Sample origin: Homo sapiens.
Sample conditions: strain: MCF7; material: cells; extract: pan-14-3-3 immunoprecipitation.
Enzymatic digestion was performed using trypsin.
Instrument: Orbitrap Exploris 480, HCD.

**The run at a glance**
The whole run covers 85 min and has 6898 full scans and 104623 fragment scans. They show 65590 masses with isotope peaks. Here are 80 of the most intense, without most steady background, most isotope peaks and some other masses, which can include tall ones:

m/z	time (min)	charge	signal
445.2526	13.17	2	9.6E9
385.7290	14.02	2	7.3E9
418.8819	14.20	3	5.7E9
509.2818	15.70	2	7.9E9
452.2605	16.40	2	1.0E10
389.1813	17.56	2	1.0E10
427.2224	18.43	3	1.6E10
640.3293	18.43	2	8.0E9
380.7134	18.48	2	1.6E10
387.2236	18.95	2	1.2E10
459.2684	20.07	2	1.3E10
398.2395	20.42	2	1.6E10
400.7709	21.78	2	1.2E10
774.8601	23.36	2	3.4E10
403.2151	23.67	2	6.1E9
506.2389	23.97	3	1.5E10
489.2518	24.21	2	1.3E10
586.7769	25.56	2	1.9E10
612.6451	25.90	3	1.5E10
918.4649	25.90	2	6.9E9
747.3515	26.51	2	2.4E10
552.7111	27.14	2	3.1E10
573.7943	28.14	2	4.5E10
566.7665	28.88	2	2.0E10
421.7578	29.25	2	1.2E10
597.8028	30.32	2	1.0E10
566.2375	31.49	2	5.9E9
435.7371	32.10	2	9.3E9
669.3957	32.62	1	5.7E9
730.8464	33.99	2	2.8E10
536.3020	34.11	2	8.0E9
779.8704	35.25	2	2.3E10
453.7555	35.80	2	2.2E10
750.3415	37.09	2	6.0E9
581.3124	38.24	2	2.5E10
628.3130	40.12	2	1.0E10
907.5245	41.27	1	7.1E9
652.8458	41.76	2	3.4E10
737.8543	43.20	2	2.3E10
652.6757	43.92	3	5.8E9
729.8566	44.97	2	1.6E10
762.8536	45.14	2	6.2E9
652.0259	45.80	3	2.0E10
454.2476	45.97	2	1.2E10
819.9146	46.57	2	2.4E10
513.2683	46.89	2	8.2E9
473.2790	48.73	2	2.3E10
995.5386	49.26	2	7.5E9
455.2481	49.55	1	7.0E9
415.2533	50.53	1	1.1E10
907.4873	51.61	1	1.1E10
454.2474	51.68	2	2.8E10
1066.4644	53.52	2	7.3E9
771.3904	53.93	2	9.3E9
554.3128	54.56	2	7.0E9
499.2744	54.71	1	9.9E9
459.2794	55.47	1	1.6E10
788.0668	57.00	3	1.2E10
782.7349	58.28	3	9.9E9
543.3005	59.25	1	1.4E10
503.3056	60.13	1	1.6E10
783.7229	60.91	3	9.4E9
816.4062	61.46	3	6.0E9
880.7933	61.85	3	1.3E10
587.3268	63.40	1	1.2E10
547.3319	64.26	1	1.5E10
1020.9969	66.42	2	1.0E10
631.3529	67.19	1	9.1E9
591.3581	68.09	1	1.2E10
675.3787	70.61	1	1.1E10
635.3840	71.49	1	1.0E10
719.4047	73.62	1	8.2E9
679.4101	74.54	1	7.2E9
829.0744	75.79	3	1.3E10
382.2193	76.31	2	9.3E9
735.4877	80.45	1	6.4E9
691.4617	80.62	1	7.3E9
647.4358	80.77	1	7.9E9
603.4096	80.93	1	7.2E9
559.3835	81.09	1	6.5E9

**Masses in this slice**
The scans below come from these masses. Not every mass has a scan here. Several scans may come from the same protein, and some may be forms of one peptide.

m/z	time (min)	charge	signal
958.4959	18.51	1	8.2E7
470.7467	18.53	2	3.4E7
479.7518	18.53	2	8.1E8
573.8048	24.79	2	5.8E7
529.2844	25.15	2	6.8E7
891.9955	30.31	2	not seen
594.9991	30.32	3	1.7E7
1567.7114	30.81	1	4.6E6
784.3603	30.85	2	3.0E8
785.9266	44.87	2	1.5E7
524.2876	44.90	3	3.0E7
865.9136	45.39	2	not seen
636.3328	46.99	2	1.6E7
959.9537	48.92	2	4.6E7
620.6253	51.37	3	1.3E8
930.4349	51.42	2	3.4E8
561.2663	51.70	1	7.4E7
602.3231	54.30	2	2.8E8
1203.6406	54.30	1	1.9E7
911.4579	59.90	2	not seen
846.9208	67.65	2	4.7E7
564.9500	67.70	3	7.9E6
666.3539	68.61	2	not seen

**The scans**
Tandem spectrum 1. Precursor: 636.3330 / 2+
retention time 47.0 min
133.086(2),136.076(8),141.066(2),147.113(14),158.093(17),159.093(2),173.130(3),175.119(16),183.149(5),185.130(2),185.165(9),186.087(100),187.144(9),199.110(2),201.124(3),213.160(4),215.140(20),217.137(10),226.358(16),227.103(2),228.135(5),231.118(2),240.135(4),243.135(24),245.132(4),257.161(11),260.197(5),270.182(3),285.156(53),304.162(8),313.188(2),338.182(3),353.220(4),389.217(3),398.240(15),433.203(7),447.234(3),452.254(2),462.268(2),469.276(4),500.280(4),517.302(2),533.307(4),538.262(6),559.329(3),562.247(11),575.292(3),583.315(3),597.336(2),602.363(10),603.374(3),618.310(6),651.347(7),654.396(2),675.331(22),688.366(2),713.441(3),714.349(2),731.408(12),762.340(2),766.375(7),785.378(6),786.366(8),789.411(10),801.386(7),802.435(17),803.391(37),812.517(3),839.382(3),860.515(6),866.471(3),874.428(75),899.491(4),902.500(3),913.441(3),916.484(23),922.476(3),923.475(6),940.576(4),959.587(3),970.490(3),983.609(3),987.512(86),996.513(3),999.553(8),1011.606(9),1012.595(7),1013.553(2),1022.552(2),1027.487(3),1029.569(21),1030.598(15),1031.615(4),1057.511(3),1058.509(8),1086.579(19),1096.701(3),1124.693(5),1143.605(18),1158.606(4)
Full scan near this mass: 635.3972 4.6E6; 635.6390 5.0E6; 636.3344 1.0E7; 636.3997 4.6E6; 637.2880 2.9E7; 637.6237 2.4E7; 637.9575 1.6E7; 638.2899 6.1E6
Marked peaks:
158.093	a2
175.119	y1
185.130	internal LA
185.165	internal VL-CO
186.087	b2
213.160	internal VL
215.140	internal LE-CO
243.135	internal LE
257.161	a3
270.182	internal GVL
285.156	b3
304.162	y2
313.188	internal LAQ
398.240	b4
433.203	y3
469.276	b5
562.247	y4
597.336	b6
675.331	y5
785.378	y6-H2O
786.366	y6-NH3
803.391	y6
874.428	y7
970.490	y8-NH3
987.512	y8
1086.579	y9
1143.605	y10
Hits:
#1 (cam)-AGVLAQLEEER [fairly high, 85%]
#2 something else [very low, 15%]

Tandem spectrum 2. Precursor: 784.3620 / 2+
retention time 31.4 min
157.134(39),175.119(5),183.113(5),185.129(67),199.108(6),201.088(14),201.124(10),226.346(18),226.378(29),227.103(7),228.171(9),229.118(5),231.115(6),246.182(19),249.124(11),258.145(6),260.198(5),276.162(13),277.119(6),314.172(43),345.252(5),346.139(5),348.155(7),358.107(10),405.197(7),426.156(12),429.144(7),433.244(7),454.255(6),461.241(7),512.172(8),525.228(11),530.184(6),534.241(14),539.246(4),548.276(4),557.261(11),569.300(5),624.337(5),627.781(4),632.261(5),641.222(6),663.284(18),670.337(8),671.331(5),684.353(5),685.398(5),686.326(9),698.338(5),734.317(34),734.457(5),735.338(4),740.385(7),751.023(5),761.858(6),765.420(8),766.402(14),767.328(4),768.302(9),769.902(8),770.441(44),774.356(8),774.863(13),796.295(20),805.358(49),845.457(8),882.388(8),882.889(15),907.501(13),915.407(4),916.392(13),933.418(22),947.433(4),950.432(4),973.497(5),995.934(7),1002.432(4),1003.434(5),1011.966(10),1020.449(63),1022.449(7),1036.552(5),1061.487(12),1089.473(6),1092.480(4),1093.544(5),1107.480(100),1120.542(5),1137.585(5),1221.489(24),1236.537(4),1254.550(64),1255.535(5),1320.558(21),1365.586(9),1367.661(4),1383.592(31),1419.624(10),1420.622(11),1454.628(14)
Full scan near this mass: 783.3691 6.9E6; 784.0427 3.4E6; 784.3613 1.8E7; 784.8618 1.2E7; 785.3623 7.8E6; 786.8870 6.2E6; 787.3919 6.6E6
Marked peaks:
157.134	a2
185.129	b2
201.088	internal AE
249.124	internal EF-CO
258.145	y2-H2O
277.119	internal EF
314.172	b3
348.155	internal AEF
405.197	y3
433.244	a4
461.241	b4
534.241	y4
548.276	b5
627.781	y11^2
663.284	y5
734.317	y6
805.358	y7
915.407	y8-H2O
916.392	y8-NH3
933.418	y8
1002.432	y9-H2O
1003.434	y9-H2O+i
1020.449	y9
1089.473	y10-H2O
1107.480	y10
1236.537	y11-H2O
1254.550	y11
1365.586	y12-H2O
1383.592	y12
1454.628	y13
Hits:
#1 LAEFSSQAAEEEEK [high, 99%]

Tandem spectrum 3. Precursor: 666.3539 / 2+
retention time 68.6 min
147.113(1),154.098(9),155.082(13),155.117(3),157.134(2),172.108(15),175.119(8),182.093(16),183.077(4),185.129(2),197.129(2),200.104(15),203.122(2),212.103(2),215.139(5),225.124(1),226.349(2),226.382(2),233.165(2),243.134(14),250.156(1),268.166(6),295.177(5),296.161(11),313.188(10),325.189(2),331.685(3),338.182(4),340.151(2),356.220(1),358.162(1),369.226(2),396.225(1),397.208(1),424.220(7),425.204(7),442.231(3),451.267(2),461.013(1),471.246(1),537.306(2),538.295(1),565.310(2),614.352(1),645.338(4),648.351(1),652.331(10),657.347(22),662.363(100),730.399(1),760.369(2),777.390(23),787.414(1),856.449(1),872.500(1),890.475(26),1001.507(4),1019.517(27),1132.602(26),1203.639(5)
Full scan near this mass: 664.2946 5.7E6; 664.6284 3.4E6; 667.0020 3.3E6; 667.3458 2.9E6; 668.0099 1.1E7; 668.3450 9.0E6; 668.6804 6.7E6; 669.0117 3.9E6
Marked peaks:
157.134	internal AL-CO
172.108	a2
175.119	y1
182.093	b2-H2O
183.077	b2-NH3
185.129	internal AL
200.104	b2
212.103	internal PN
215.139	internal LE-CO
225.124	internal LE-H2O
243.134	internal LE
295.177	b3-H2O
296.161	b3-NH3
313.188	b3
325.189	internal PNL
331.685	y5^2
338.182	y2
340.151	internal ELD-H2O
356.220	internal LEL
358.162	internal ELD
424.220	b4-H2O
425.204	b4-NH3
442.231	b4
451.267	y3
471.246	internal LELD
537.306	b5-H2O
565.310	y4
645.338	y5-NH3
652.331	b6-H2O
657.347	precursor-H2O^2
662.363	y5
760.369	y6-NH3
777.390	y6
890.475	y7
1001.507	y8-H2O
1019.517	y8
1132.602	y9
1203.639	y10
Hits:
#1 QALELDPNLYR [high, 99%]

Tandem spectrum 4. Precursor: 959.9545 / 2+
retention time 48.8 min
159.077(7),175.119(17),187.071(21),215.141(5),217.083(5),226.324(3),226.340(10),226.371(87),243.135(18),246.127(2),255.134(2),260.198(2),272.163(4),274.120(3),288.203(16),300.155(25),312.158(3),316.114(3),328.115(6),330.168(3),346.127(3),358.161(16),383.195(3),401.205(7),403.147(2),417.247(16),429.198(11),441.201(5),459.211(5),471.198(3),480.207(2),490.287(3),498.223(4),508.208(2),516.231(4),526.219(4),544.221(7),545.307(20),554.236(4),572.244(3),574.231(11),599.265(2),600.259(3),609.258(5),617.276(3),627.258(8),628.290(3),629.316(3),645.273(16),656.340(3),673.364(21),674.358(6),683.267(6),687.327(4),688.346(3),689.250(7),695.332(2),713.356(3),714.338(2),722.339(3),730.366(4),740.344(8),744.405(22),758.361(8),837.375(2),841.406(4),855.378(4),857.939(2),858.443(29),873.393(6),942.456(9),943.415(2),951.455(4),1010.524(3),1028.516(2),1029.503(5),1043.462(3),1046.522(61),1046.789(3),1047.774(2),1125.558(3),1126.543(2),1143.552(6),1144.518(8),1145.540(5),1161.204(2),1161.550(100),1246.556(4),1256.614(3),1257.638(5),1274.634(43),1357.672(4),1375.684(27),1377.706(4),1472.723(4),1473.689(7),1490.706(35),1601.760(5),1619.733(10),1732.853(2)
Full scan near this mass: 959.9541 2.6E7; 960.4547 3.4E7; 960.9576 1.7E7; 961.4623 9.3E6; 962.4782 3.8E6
Marked peaks:
159.077	a2
175.119	y1
187.071	b2
217.083	internal DT
243.135	internal EL
272.163	a3
288.203	y2
300.155	b3
312.158	internal DTL-H2O
328.115	internal EDT-H2O
330.168	internal DTL
346.127	internal EDT
358.161	internal LED
401.205	a4
417.247	y3
429.198	b4
459.211	internal LEDT
516.231	a5
526.219	b5-H2O
544.221	b5
545.307	y4
617.276	a6
627.258	b6-H2O
645.273	b6
656.340	y5-NH3
673.364	y5
688.346	y12^2
730.366	a7
740.344	b7-H2O
744.405	y6
758.361	b7
855.378	b8-H2O
858.443	y7
873.393	b8
942.456	y8-NH3
1028.516	y9-H2O
1029.503	y9-NH3
1043.462	b10-H2O
1046.522	y9
1143.552	y10-H2O
1144.518	y10-NH3
1161.550	y10
1246.556	b12
1256.614	y11-H2O
1274.634	y11
1357.672	y12-H2O
1375.684	y12
1473.689	y13-NH3
1490.706	y13
1732.853	y15
Hits:
#1 GELEDTLDSTNAQQELR [high, 99%]

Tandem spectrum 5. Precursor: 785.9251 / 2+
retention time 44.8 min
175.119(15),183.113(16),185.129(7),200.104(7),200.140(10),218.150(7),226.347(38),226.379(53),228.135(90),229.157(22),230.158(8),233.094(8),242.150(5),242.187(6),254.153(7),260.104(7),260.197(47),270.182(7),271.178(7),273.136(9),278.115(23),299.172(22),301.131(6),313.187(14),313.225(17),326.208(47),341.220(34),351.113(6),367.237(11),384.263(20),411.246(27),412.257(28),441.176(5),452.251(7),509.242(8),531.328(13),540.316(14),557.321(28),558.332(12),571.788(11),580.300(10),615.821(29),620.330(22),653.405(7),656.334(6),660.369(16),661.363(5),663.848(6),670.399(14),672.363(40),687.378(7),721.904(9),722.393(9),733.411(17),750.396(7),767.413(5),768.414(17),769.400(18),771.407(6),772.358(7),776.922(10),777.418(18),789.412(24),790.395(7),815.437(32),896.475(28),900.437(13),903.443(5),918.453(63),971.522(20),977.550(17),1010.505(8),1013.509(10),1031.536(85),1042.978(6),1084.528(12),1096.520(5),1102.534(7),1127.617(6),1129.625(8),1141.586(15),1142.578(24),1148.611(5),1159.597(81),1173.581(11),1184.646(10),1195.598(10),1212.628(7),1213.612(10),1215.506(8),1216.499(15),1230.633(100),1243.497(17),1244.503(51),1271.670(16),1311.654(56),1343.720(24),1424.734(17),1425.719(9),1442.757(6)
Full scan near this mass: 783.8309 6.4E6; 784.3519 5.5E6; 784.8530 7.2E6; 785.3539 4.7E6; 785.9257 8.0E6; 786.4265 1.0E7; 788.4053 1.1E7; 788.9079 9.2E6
Marked peaks:
185.129	internal LA
200.104	internal AQ
200.140	a3
228.135	b3
242.150	internal QL
242.187	y2-H2O
260.197	y2
270.182	internal GVL
313.187	internal LAQ
313.225	a4
341.220	b4
384.263	a5
412.257	b5
531.328	y4
540.316	b6
571.788	y9-NH3^2
580.300	y9^2
615.821	y10^2
653.405	b7
656.334	b12^2
660.369	y5
663.848	y11-NH3^2
672.363	y11^2
721.904	y12^2
771.407	y6-H2O
776.922	precursor-H2O^2
777.418	precursor-NH3^2
789.412	y6
900.437	y7-H2O
918.453	y7
1031.536	y8
1141.586	y9-H2O
1142.578	y9-NH3
1159.597	y9
1212.628	y10-H2O
1213.612	y10-NH3
1230.633	y10
1311.654	b12
1343.720	y11
1424.734	b13
Hits:
#1 AGVLAQLEEERDLK [high, 99%]

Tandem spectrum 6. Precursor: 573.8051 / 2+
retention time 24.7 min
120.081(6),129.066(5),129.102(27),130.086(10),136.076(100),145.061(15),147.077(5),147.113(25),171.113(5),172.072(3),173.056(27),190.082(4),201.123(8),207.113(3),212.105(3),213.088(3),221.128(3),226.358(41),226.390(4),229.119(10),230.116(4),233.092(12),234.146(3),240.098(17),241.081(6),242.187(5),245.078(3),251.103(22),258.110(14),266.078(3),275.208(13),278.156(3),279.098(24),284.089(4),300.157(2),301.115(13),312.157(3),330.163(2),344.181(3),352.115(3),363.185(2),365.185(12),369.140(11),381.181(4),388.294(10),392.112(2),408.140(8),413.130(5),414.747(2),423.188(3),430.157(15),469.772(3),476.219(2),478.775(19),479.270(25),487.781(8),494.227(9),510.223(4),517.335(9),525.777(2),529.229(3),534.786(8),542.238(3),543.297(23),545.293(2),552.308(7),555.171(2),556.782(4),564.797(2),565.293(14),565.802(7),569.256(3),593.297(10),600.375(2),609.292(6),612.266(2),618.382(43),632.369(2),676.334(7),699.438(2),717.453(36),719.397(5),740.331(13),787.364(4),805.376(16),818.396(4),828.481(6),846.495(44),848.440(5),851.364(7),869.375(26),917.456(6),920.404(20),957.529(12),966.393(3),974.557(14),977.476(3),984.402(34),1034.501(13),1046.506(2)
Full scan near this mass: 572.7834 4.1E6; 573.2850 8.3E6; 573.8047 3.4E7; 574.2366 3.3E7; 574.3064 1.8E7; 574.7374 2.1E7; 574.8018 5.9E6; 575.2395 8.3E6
Marked peaks:
129.102	y1-H2O
130.086	y1-NH3
145.061	a1
147.113	y1
173.056	b1
275.208	y2
284.089	b2-NH3
301.115	b2
344.181	internal TEL
388.294	y3
413.130	b3-NH3
414.747	y7-H2O^2
430.157	b3
478.775	y8-H2O^2
479.270	y8-NH3^2
487.781	y8^2
517.335	y4
529.229	b4
564.797	precursor-H2O^2
565.293	precursor-NH3^2
600.375	y5-H2O
612.266	b5-H2O
618.382	y5
699.438	y6-H2O
717.453	y6
828.481	y7-H2O
846.495	y7
957.529	y8-NH3
974.557	y8
Hits:
#1 (carb)-EQEVTELKK [fairly high, 90%]

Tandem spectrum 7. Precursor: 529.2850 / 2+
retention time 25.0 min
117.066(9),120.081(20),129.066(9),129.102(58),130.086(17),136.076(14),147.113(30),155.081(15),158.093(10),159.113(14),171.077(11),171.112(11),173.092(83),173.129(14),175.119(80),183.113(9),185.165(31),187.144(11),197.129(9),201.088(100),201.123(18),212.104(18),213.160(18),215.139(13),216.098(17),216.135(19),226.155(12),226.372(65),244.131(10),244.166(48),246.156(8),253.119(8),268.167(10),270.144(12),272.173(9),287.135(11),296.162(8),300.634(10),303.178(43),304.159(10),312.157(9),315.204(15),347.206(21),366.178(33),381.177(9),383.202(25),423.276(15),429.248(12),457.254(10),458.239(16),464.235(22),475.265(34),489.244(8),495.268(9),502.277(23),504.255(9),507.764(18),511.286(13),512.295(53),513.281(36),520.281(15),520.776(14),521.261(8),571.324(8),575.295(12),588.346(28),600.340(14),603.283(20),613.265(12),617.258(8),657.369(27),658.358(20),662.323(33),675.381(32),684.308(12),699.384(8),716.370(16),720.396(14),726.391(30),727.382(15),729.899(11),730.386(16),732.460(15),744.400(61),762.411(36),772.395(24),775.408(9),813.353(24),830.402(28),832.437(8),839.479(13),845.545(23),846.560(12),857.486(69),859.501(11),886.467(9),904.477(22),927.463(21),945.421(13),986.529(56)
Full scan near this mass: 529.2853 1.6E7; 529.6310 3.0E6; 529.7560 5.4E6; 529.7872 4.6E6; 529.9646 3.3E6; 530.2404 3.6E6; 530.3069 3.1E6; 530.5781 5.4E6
Marked peaks:
158.093	y1-NH3
173.092	a2
175.119	y1
201.088	b2
246.156	y2
270.144	internal LS(-h2o)S
296.162	b3-H2O
312.157	internal ELS(-h2o)
347.206	y3
429.248	y8^2
457.254	y4-H2O
458.239	y4-NH3
475.265	y4
520.281	precursor-H2O^2
520.776	precursor-NH3^2
571.324	y5-NH3
588.346	y5
657.369	y6-H2O
658.358	y6-NH3
675.381	y6
726.391	y7-H2O
727.382	y7-NH3
744.400	y7
839.479	y8-H2O
857.486	y8
986.529	y9
Hits:
#1 AELS(-h2o)SLQTAR [low, 50%]
#2 AELSS(-h2o)LQTAR [low, 40%]
The fragments leave the site open.

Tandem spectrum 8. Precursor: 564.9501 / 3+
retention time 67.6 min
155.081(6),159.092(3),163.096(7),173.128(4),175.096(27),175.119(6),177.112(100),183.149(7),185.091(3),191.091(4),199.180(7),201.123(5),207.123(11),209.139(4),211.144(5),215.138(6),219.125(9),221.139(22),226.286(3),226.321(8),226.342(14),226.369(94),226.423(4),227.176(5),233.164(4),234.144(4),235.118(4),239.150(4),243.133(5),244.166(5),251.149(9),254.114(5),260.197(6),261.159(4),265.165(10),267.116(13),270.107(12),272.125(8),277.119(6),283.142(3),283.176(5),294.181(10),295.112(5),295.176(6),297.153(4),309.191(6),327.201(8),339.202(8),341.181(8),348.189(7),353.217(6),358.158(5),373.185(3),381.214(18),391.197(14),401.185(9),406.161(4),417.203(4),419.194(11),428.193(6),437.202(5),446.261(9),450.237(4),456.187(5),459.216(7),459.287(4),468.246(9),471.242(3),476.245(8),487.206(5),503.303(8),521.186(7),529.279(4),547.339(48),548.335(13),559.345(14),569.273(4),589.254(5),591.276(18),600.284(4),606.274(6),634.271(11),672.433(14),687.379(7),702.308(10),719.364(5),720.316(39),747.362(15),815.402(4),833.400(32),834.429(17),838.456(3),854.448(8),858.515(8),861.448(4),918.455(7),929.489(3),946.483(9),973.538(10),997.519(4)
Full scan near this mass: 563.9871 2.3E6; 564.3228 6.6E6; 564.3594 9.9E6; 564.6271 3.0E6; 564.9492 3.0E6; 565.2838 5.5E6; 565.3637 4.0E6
Marked peaks:
234.144	y2
277.119	b2
348.189	y3
406.161	b3
417.203	y7^2
459.216	y4-NH3
476.245	y4
521.186	b4
591.276	y5
606.274	a5
634.271	b5
702.308	y6-H2O
719.364	a6
720.316	y6
747.362	b6
833.400	y7
946.483	y8
Hits:
#1 FEEDLLLLEDQNSK [high, 99%]

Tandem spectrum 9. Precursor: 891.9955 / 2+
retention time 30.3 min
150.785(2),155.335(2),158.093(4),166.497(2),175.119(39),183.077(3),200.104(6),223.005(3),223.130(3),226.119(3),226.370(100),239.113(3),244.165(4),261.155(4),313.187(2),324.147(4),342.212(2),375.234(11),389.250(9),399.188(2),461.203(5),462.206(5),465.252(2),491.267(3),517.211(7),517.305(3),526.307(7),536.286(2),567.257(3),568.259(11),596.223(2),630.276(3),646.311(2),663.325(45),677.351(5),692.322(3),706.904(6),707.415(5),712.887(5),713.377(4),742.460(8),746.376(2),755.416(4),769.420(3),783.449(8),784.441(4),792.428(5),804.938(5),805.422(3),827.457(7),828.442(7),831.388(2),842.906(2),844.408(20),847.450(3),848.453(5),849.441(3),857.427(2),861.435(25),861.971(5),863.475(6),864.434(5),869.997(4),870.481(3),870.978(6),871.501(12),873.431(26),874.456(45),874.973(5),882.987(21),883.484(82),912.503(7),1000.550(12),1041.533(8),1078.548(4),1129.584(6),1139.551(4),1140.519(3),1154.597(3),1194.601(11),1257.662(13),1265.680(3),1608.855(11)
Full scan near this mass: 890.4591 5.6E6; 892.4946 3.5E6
Marked peaks:
158.093	y1-NH3
175.119	y1
183.077	b2-NH3
200.104	b2
313.187	b3
342.212	y3-NH3
526.307	b5
677.351	b12^2
712.887	b13^2
742.460	y7
769.420	b14^2
783.449	b7
804.938	b15^2
871.501	y8
882.987	precursor-H2O^2
883.484	precursor-NH3^2
912.503	b8
1000.550	y9
1041.533	b9
1129.584	y10
1154.597	b10
1257.662	y11
1608.855	b15
Hits:
#1 AQLGRKEEELQAALAR [high, 99%]

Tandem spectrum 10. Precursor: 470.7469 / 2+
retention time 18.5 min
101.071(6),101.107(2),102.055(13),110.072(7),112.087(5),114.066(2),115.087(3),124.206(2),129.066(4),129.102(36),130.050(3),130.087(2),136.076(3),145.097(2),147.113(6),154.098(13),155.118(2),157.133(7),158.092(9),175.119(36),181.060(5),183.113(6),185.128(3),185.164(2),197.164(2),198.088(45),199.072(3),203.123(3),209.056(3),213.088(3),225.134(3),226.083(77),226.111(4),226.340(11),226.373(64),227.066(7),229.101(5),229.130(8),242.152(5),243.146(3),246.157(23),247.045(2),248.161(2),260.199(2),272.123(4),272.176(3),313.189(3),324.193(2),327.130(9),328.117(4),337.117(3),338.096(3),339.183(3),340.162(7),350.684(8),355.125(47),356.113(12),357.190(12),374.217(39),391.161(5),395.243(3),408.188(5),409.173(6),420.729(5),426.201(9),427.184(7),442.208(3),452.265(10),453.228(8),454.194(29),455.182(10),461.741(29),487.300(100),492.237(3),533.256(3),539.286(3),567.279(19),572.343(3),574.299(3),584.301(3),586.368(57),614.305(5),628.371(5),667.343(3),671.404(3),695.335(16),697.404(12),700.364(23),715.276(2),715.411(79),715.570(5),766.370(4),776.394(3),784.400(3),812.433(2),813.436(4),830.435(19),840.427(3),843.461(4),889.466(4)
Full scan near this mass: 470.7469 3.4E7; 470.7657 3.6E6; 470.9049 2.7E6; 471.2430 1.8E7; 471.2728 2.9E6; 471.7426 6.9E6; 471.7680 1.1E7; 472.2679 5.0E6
Marked peaks:
101.071	a1
102.055	imm. E
112.087	imm. R-NH3
158.092	y1-NH3
175.119	y1
198.088	a2
199.072	internal D(-h2o)E-CO
209.056	b2-NH3
226.083	b2
227.066	internal D(-h2o)E
229.130	y2-NH3
242.152	internal LQ
246.157	y2
313.189	internal LQA
327.130	a3
337.117	b3-H2O
338.096	b3-NH3
355.125	b3
357.190	y3-NH3
374.217	y3
426.201	a4
454.194	b4
461.741	precursor-H2O^2
487.300	y4
539.286	a5
567.279	b5
586.368	y5
667.343	a6
695.335	b6
697.404	y6-H2O
715.411	y6
766.370	b7
812.433	y7
Hits:
#1 QD(-h2o)EVLQAR [medium, 75%]
#2 something else [very low, 25%]

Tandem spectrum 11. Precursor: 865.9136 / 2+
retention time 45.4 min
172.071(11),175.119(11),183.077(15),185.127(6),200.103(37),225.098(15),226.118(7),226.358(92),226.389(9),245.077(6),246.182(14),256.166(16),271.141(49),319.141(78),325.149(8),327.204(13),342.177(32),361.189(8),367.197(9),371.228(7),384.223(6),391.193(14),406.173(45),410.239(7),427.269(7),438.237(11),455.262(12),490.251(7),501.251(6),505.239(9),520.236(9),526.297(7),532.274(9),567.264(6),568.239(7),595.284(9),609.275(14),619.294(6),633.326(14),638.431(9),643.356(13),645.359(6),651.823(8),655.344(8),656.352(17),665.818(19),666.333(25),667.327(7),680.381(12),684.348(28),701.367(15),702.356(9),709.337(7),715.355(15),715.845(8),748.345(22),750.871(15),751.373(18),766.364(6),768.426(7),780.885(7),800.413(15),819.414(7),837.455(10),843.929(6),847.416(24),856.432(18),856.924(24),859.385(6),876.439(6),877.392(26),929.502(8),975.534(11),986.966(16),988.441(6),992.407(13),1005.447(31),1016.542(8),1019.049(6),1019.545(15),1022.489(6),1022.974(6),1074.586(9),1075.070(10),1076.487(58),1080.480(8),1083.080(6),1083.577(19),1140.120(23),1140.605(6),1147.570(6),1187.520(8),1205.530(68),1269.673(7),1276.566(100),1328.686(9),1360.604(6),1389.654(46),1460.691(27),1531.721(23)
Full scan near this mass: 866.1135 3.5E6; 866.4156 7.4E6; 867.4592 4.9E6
Marked peaks:
175.119	y1
183.077	b2-NH3
185.127	internal AL
200.103	b2
245.077	internal ED
256.166	internal AAL
271.141	b3
325.149	b4-NH3
327.204	internal AALA
342.177	b4
384.223	internal QAAL
391.193	y3
427.269	a5
438.237	b5-NH3
455.262	b5
520.236	y4
526.297	b6
633.326	y5
655.344	b7
748.345	y6
766.364	y14^2
859.385	y7-H2O
877.392	y7
1005.447	y8
1076.487	y9
1187.520	y10-H2O
1205.530	y10
1276.566	y11
1389.654	y12
1460.691	y13
1531.721	y14
Hits:
#1 AQAALAEAQEDLESER [high, 99%]

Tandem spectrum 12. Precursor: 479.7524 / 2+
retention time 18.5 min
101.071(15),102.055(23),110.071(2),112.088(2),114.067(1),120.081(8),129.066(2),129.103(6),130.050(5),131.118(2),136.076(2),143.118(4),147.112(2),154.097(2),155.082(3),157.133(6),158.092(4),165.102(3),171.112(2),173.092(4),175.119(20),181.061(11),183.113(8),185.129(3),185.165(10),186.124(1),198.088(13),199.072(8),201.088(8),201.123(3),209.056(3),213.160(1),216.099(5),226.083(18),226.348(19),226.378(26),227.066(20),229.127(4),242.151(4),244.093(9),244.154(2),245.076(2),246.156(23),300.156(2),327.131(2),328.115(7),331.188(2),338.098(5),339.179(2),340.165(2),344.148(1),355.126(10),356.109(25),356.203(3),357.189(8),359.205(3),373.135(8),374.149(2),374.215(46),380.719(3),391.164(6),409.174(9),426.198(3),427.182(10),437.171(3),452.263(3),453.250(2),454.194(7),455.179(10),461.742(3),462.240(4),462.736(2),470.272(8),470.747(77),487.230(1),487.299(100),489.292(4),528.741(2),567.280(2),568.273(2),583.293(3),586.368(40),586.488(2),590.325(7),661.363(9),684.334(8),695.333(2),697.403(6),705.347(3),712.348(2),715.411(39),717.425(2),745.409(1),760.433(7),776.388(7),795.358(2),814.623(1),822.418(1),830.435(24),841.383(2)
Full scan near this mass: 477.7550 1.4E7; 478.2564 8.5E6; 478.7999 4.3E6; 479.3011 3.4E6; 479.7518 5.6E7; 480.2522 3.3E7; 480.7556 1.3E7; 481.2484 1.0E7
Marked peaks:
101.071	a1
102.055	imm. E
112.088	imm. R-NH3
158.092	y1-NH3
175.119	y1
185.165	internal VL-CO
213.160	internal VL
216.099	a2
226.083	b2-H2O
227.066	b2-NH3
229.127	y2-NH3
242.151	internal LQ
244.093	b2
244.154	y4^2
245.076	internal DE
246.156	y2
344.148	internal DEV
355.126	b3-H2O
356.109	b3-NH3
356.203	y3-H2O
357.189	y3-NH3
373.135	b3
374.215	y3
454.194	b4-H2O
455.179	b4-NH3
470.272	y4-NH3
470.747	precursor-H2O^2
487.299	y4
567.280	b5-H2O
586.368	y5
695.333	b6-H2O
697.403	y6-H2O
715.411	y6
830.435	y7
Hits:
#1 QDEVLQAR [high, 99%]

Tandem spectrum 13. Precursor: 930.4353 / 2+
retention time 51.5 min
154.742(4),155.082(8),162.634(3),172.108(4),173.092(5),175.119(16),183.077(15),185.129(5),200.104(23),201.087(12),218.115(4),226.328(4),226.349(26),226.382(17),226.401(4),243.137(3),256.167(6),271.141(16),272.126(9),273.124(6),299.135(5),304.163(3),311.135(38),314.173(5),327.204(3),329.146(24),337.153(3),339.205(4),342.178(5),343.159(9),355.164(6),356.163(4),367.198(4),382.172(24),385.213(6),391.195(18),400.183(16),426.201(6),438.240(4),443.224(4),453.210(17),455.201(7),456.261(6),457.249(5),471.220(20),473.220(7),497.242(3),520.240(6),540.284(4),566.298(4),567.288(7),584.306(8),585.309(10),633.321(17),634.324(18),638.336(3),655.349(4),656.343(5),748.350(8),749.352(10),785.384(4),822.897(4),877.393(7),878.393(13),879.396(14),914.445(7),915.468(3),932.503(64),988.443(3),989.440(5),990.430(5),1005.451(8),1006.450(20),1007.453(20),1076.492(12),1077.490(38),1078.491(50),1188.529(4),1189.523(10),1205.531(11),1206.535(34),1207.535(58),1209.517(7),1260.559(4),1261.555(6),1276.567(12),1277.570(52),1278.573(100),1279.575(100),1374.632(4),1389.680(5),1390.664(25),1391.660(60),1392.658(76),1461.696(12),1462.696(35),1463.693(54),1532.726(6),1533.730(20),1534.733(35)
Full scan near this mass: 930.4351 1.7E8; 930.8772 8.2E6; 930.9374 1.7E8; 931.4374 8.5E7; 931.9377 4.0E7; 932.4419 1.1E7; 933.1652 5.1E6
Against scan 11, the neutral mass is about 129.04 Da heavier. The peaks in common include that scan's y4, y5, y6, y7, y8, y9, y10 and y11. Moved by the same mass: scan 11's b2 to 329.146 (b3 here), b3 to 400.183 (b4 here), b4 to 471.220 (b5 here), b5 to 584.306 (b6 here), b6 to 655.349 (b7 here).
Marked peaks:
173.092	a2
175.119	y1
183.077	b2-H2O
201.087	b2
256.167	internal AAL
271.141	internal AQA
272.126	internal AEA
304.163	y2
311.135	b3-H2O
314.173	internal LAE
327.204	internal AALA
329.146	b3
342.178	internal AQAA
382.172	b4-H2O
391.195	y3
400.183	b4
443.224	a5
453.210	b5-H2O
471.220	b5
520.240	y4
566.298	b6-H2O
584.306	b6
633.321	y5
655.349	b7
748.350	y6
877.393	y7
1005.451	y8
1076.492	y9
1205.531	y10
1276.567	y11
Hits:
#1 EAQAALAEAQEDLESER [high, 99%]

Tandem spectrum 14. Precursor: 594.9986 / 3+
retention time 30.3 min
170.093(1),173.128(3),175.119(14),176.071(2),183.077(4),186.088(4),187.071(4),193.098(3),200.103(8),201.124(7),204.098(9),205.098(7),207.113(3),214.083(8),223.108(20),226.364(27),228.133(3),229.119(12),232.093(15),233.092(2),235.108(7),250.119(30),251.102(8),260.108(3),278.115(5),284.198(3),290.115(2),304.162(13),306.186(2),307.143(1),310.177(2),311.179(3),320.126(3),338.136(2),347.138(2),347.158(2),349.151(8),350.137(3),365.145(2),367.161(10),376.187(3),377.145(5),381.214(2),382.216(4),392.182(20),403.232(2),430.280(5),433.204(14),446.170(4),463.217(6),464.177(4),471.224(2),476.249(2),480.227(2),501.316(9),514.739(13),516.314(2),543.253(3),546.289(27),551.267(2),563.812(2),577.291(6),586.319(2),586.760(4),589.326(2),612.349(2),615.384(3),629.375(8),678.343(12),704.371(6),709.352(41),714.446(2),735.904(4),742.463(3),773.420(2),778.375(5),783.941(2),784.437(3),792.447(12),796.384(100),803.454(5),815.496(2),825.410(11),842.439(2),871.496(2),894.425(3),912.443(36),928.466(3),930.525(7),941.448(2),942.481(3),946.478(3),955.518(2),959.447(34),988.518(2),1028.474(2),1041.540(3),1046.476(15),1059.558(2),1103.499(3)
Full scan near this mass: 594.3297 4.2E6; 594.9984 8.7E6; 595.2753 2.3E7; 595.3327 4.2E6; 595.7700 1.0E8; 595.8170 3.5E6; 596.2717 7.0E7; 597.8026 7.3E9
Same neutral mass as scan 9, in a different charge state and at about the same time. The peaks in common include that scan's b2, b9, y1, y7 and y8.
Marked peaks:
175.119	y1
183.077	b2-NH3
200.103	b2
430.280	y4
501.316	y5
589.326	precursor-NH3^3
612.349	y6-NH3
629.375	y6
704.371	b13-NH3^2
735.904	y13^2
742.463	y7
783.941	y14-NH3^2
784.437	y14-NH3^2+i
792.447	y14^2
871.496	y8
1041.540	b9
Hits:
#1 AQLGRKEEELQAALAR [fairly high, 90%]
Probably mixed in: SGSYSYLEER [z=2] - b3 232.093, y2 304.162, y3 433.204, y4 546.289, y5 709.352, y6 796.384, y7 959.447, y8 1046.476, y9 1103.499

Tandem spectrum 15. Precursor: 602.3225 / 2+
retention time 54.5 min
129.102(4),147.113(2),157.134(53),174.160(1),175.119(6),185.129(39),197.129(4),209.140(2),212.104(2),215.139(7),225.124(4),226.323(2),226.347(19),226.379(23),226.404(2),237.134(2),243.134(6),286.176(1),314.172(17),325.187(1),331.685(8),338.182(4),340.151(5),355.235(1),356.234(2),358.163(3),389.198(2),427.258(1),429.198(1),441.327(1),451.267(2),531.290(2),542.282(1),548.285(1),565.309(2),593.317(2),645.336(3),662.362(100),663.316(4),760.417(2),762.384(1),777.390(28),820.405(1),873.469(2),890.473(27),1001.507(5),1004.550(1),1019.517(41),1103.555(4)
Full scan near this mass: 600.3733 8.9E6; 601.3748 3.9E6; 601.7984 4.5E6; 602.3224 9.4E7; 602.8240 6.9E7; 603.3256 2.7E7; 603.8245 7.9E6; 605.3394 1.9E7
Relative to scan 3, the neutral mass is about 128.06 Da lighter. Recurring here: that scan's y2, y3, y4, y5, y5^2, y6, y7 and y8. Moved by the same mass: that scan's b3 to 185.129 (b2 here), b4 to 314.172 (b3 here).
Marked peaks:
157.134	a2
175.119	y1
185.129	b2
212.104	internal PN
215.139	internal LE-CO
225.124	internal LE-H2O
243.134	internal LE
286.176	a3
314.172	b3
325.187	internal PNL
331.685	y5^2
338.182	y2
340.151	internal ELD-H2O
358.163	internal ELD
389.198	y6^2
427.258	b4
451.267	y3
542.282	b5
548.285	y4-NH3
565.309	y4
593.317	precursor-H2O^2
645.336	y5-NH3
662.362	y5
777.390	y6
890.473	y7
1001.507	y8-H2O
1019.517	y8
Hits:
#1 ALELDPNLYR [high, 99%]

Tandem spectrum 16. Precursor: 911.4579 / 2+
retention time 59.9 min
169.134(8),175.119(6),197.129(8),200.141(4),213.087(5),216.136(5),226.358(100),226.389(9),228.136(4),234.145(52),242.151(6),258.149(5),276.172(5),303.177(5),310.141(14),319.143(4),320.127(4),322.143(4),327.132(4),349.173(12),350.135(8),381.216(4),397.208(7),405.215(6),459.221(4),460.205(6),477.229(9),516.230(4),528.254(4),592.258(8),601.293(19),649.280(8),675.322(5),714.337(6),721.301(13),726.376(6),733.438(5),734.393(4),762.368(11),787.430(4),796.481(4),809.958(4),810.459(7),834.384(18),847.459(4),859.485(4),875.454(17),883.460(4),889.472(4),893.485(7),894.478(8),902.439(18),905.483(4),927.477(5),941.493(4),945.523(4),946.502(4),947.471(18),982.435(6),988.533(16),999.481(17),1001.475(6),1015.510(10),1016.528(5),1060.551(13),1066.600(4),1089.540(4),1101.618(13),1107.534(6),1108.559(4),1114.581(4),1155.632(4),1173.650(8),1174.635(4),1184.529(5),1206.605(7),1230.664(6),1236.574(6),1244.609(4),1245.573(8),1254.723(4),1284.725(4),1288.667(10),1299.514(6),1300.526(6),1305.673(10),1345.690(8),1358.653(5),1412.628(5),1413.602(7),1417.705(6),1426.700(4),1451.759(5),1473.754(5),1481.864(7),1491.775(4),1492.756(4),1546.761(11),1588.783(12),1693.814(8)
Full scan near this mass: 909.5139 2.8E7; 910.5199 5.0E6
Marked peaks:
216.136	y2-H2O
234.145	y2
276.172	b2
349.173	y3
405.215	b3
459.221	y4-H2O
460.205	y4-NH3
477.229	y4
592.258	y5
649.280	b5
721.301	y6
762.368	b6
834.384	y7
847.459	a7
875.454	b7
947.471	y8
988.533	b8
1060.551	y9
1101.618	b9
1155.632	y10-H2O
1173.650	y10
1230.664	b10
1288.667	y11
1345.690	b11
1417.705	y12
1473.754	b12
1546.761	y13
1588.783	b13
1693.814	y14
Hits:
#1 KFEEDLLLLEDQN(deam)SK [high, 99%]

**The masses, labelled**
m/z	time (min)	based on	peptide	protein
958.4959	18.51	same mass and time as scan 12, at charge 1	QDEVLQAR	MYH14
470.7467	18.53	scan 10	QD(-h2o)EVLQAR (uncertain)	MYH14, if the peptide is right
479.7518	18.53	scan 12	QDEVLQAR	MYH14
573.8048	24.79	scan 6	(carb)-EQEVTELKK	MYH14
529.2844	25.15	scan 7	AELS(-h2o)SLQTAR (site uncertain)	MYH14
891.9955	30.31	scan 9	AQLGRKEEELQAALAR	MYH14
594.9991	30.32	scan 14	AQLGRKEEELQAALAR	MYH14
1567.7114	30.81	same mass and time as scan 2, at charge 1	LAEFSSQAAEEEEK	MYH14
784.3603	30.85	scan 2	LAEFSSQAAEEEEK	MYH14
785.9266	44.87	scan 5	AGVLAQLEEERDLK	MYH14
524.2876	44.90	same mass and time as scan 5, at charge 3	AGVLAQLEEERDLK	MYH14
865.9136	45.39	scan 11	AQAALAEAQEDLESER	MYH14
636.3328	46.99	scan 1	(cam)-AGVLAQLEEER	MYH14
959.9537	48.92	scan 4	GELEDTLDSTNAQQELR	MYH14
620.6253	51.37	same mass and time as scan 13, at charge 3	EAQAALAEAQEDLESER	MYH14
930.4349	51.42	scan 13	EAQAALAEAQEDLESER	MYH14
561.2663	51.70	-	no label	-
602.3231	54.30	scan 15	ALELDPNLYR	MYH14 (or a close relative)
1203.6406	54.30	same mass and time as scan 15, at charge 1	ALELDPNLYR	MYH14 (or a close relative)
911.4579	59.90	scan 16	KFEEDLLLLEDQN(deam)SK	MYH14
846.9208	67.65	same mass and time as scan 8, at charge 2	FEEDLLLLEDQNSK	MYH14
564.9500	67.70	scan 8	FEEDLLLLEDQNSK	MYH14
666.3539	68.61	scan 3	QALELDPNLYR	MYH14

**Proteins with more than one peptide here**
- Scans 1, 2, 3, 4, 5, 6, 7, 8, 9, 11, 12, 13, 14, 15 and 16: 14 peptides of Myosin-14 (MYH14, Q7Z406). These scans cover residues 769-779, 789-802, 867-874, 999-1013, 1025-1038, 1100-1115, 1132-1148, 1170-1186, 1190-1198 and 1255-1264 of its 1995 residues. 1 of the peptides could also come from a close relative. Scan 10 may belong here too.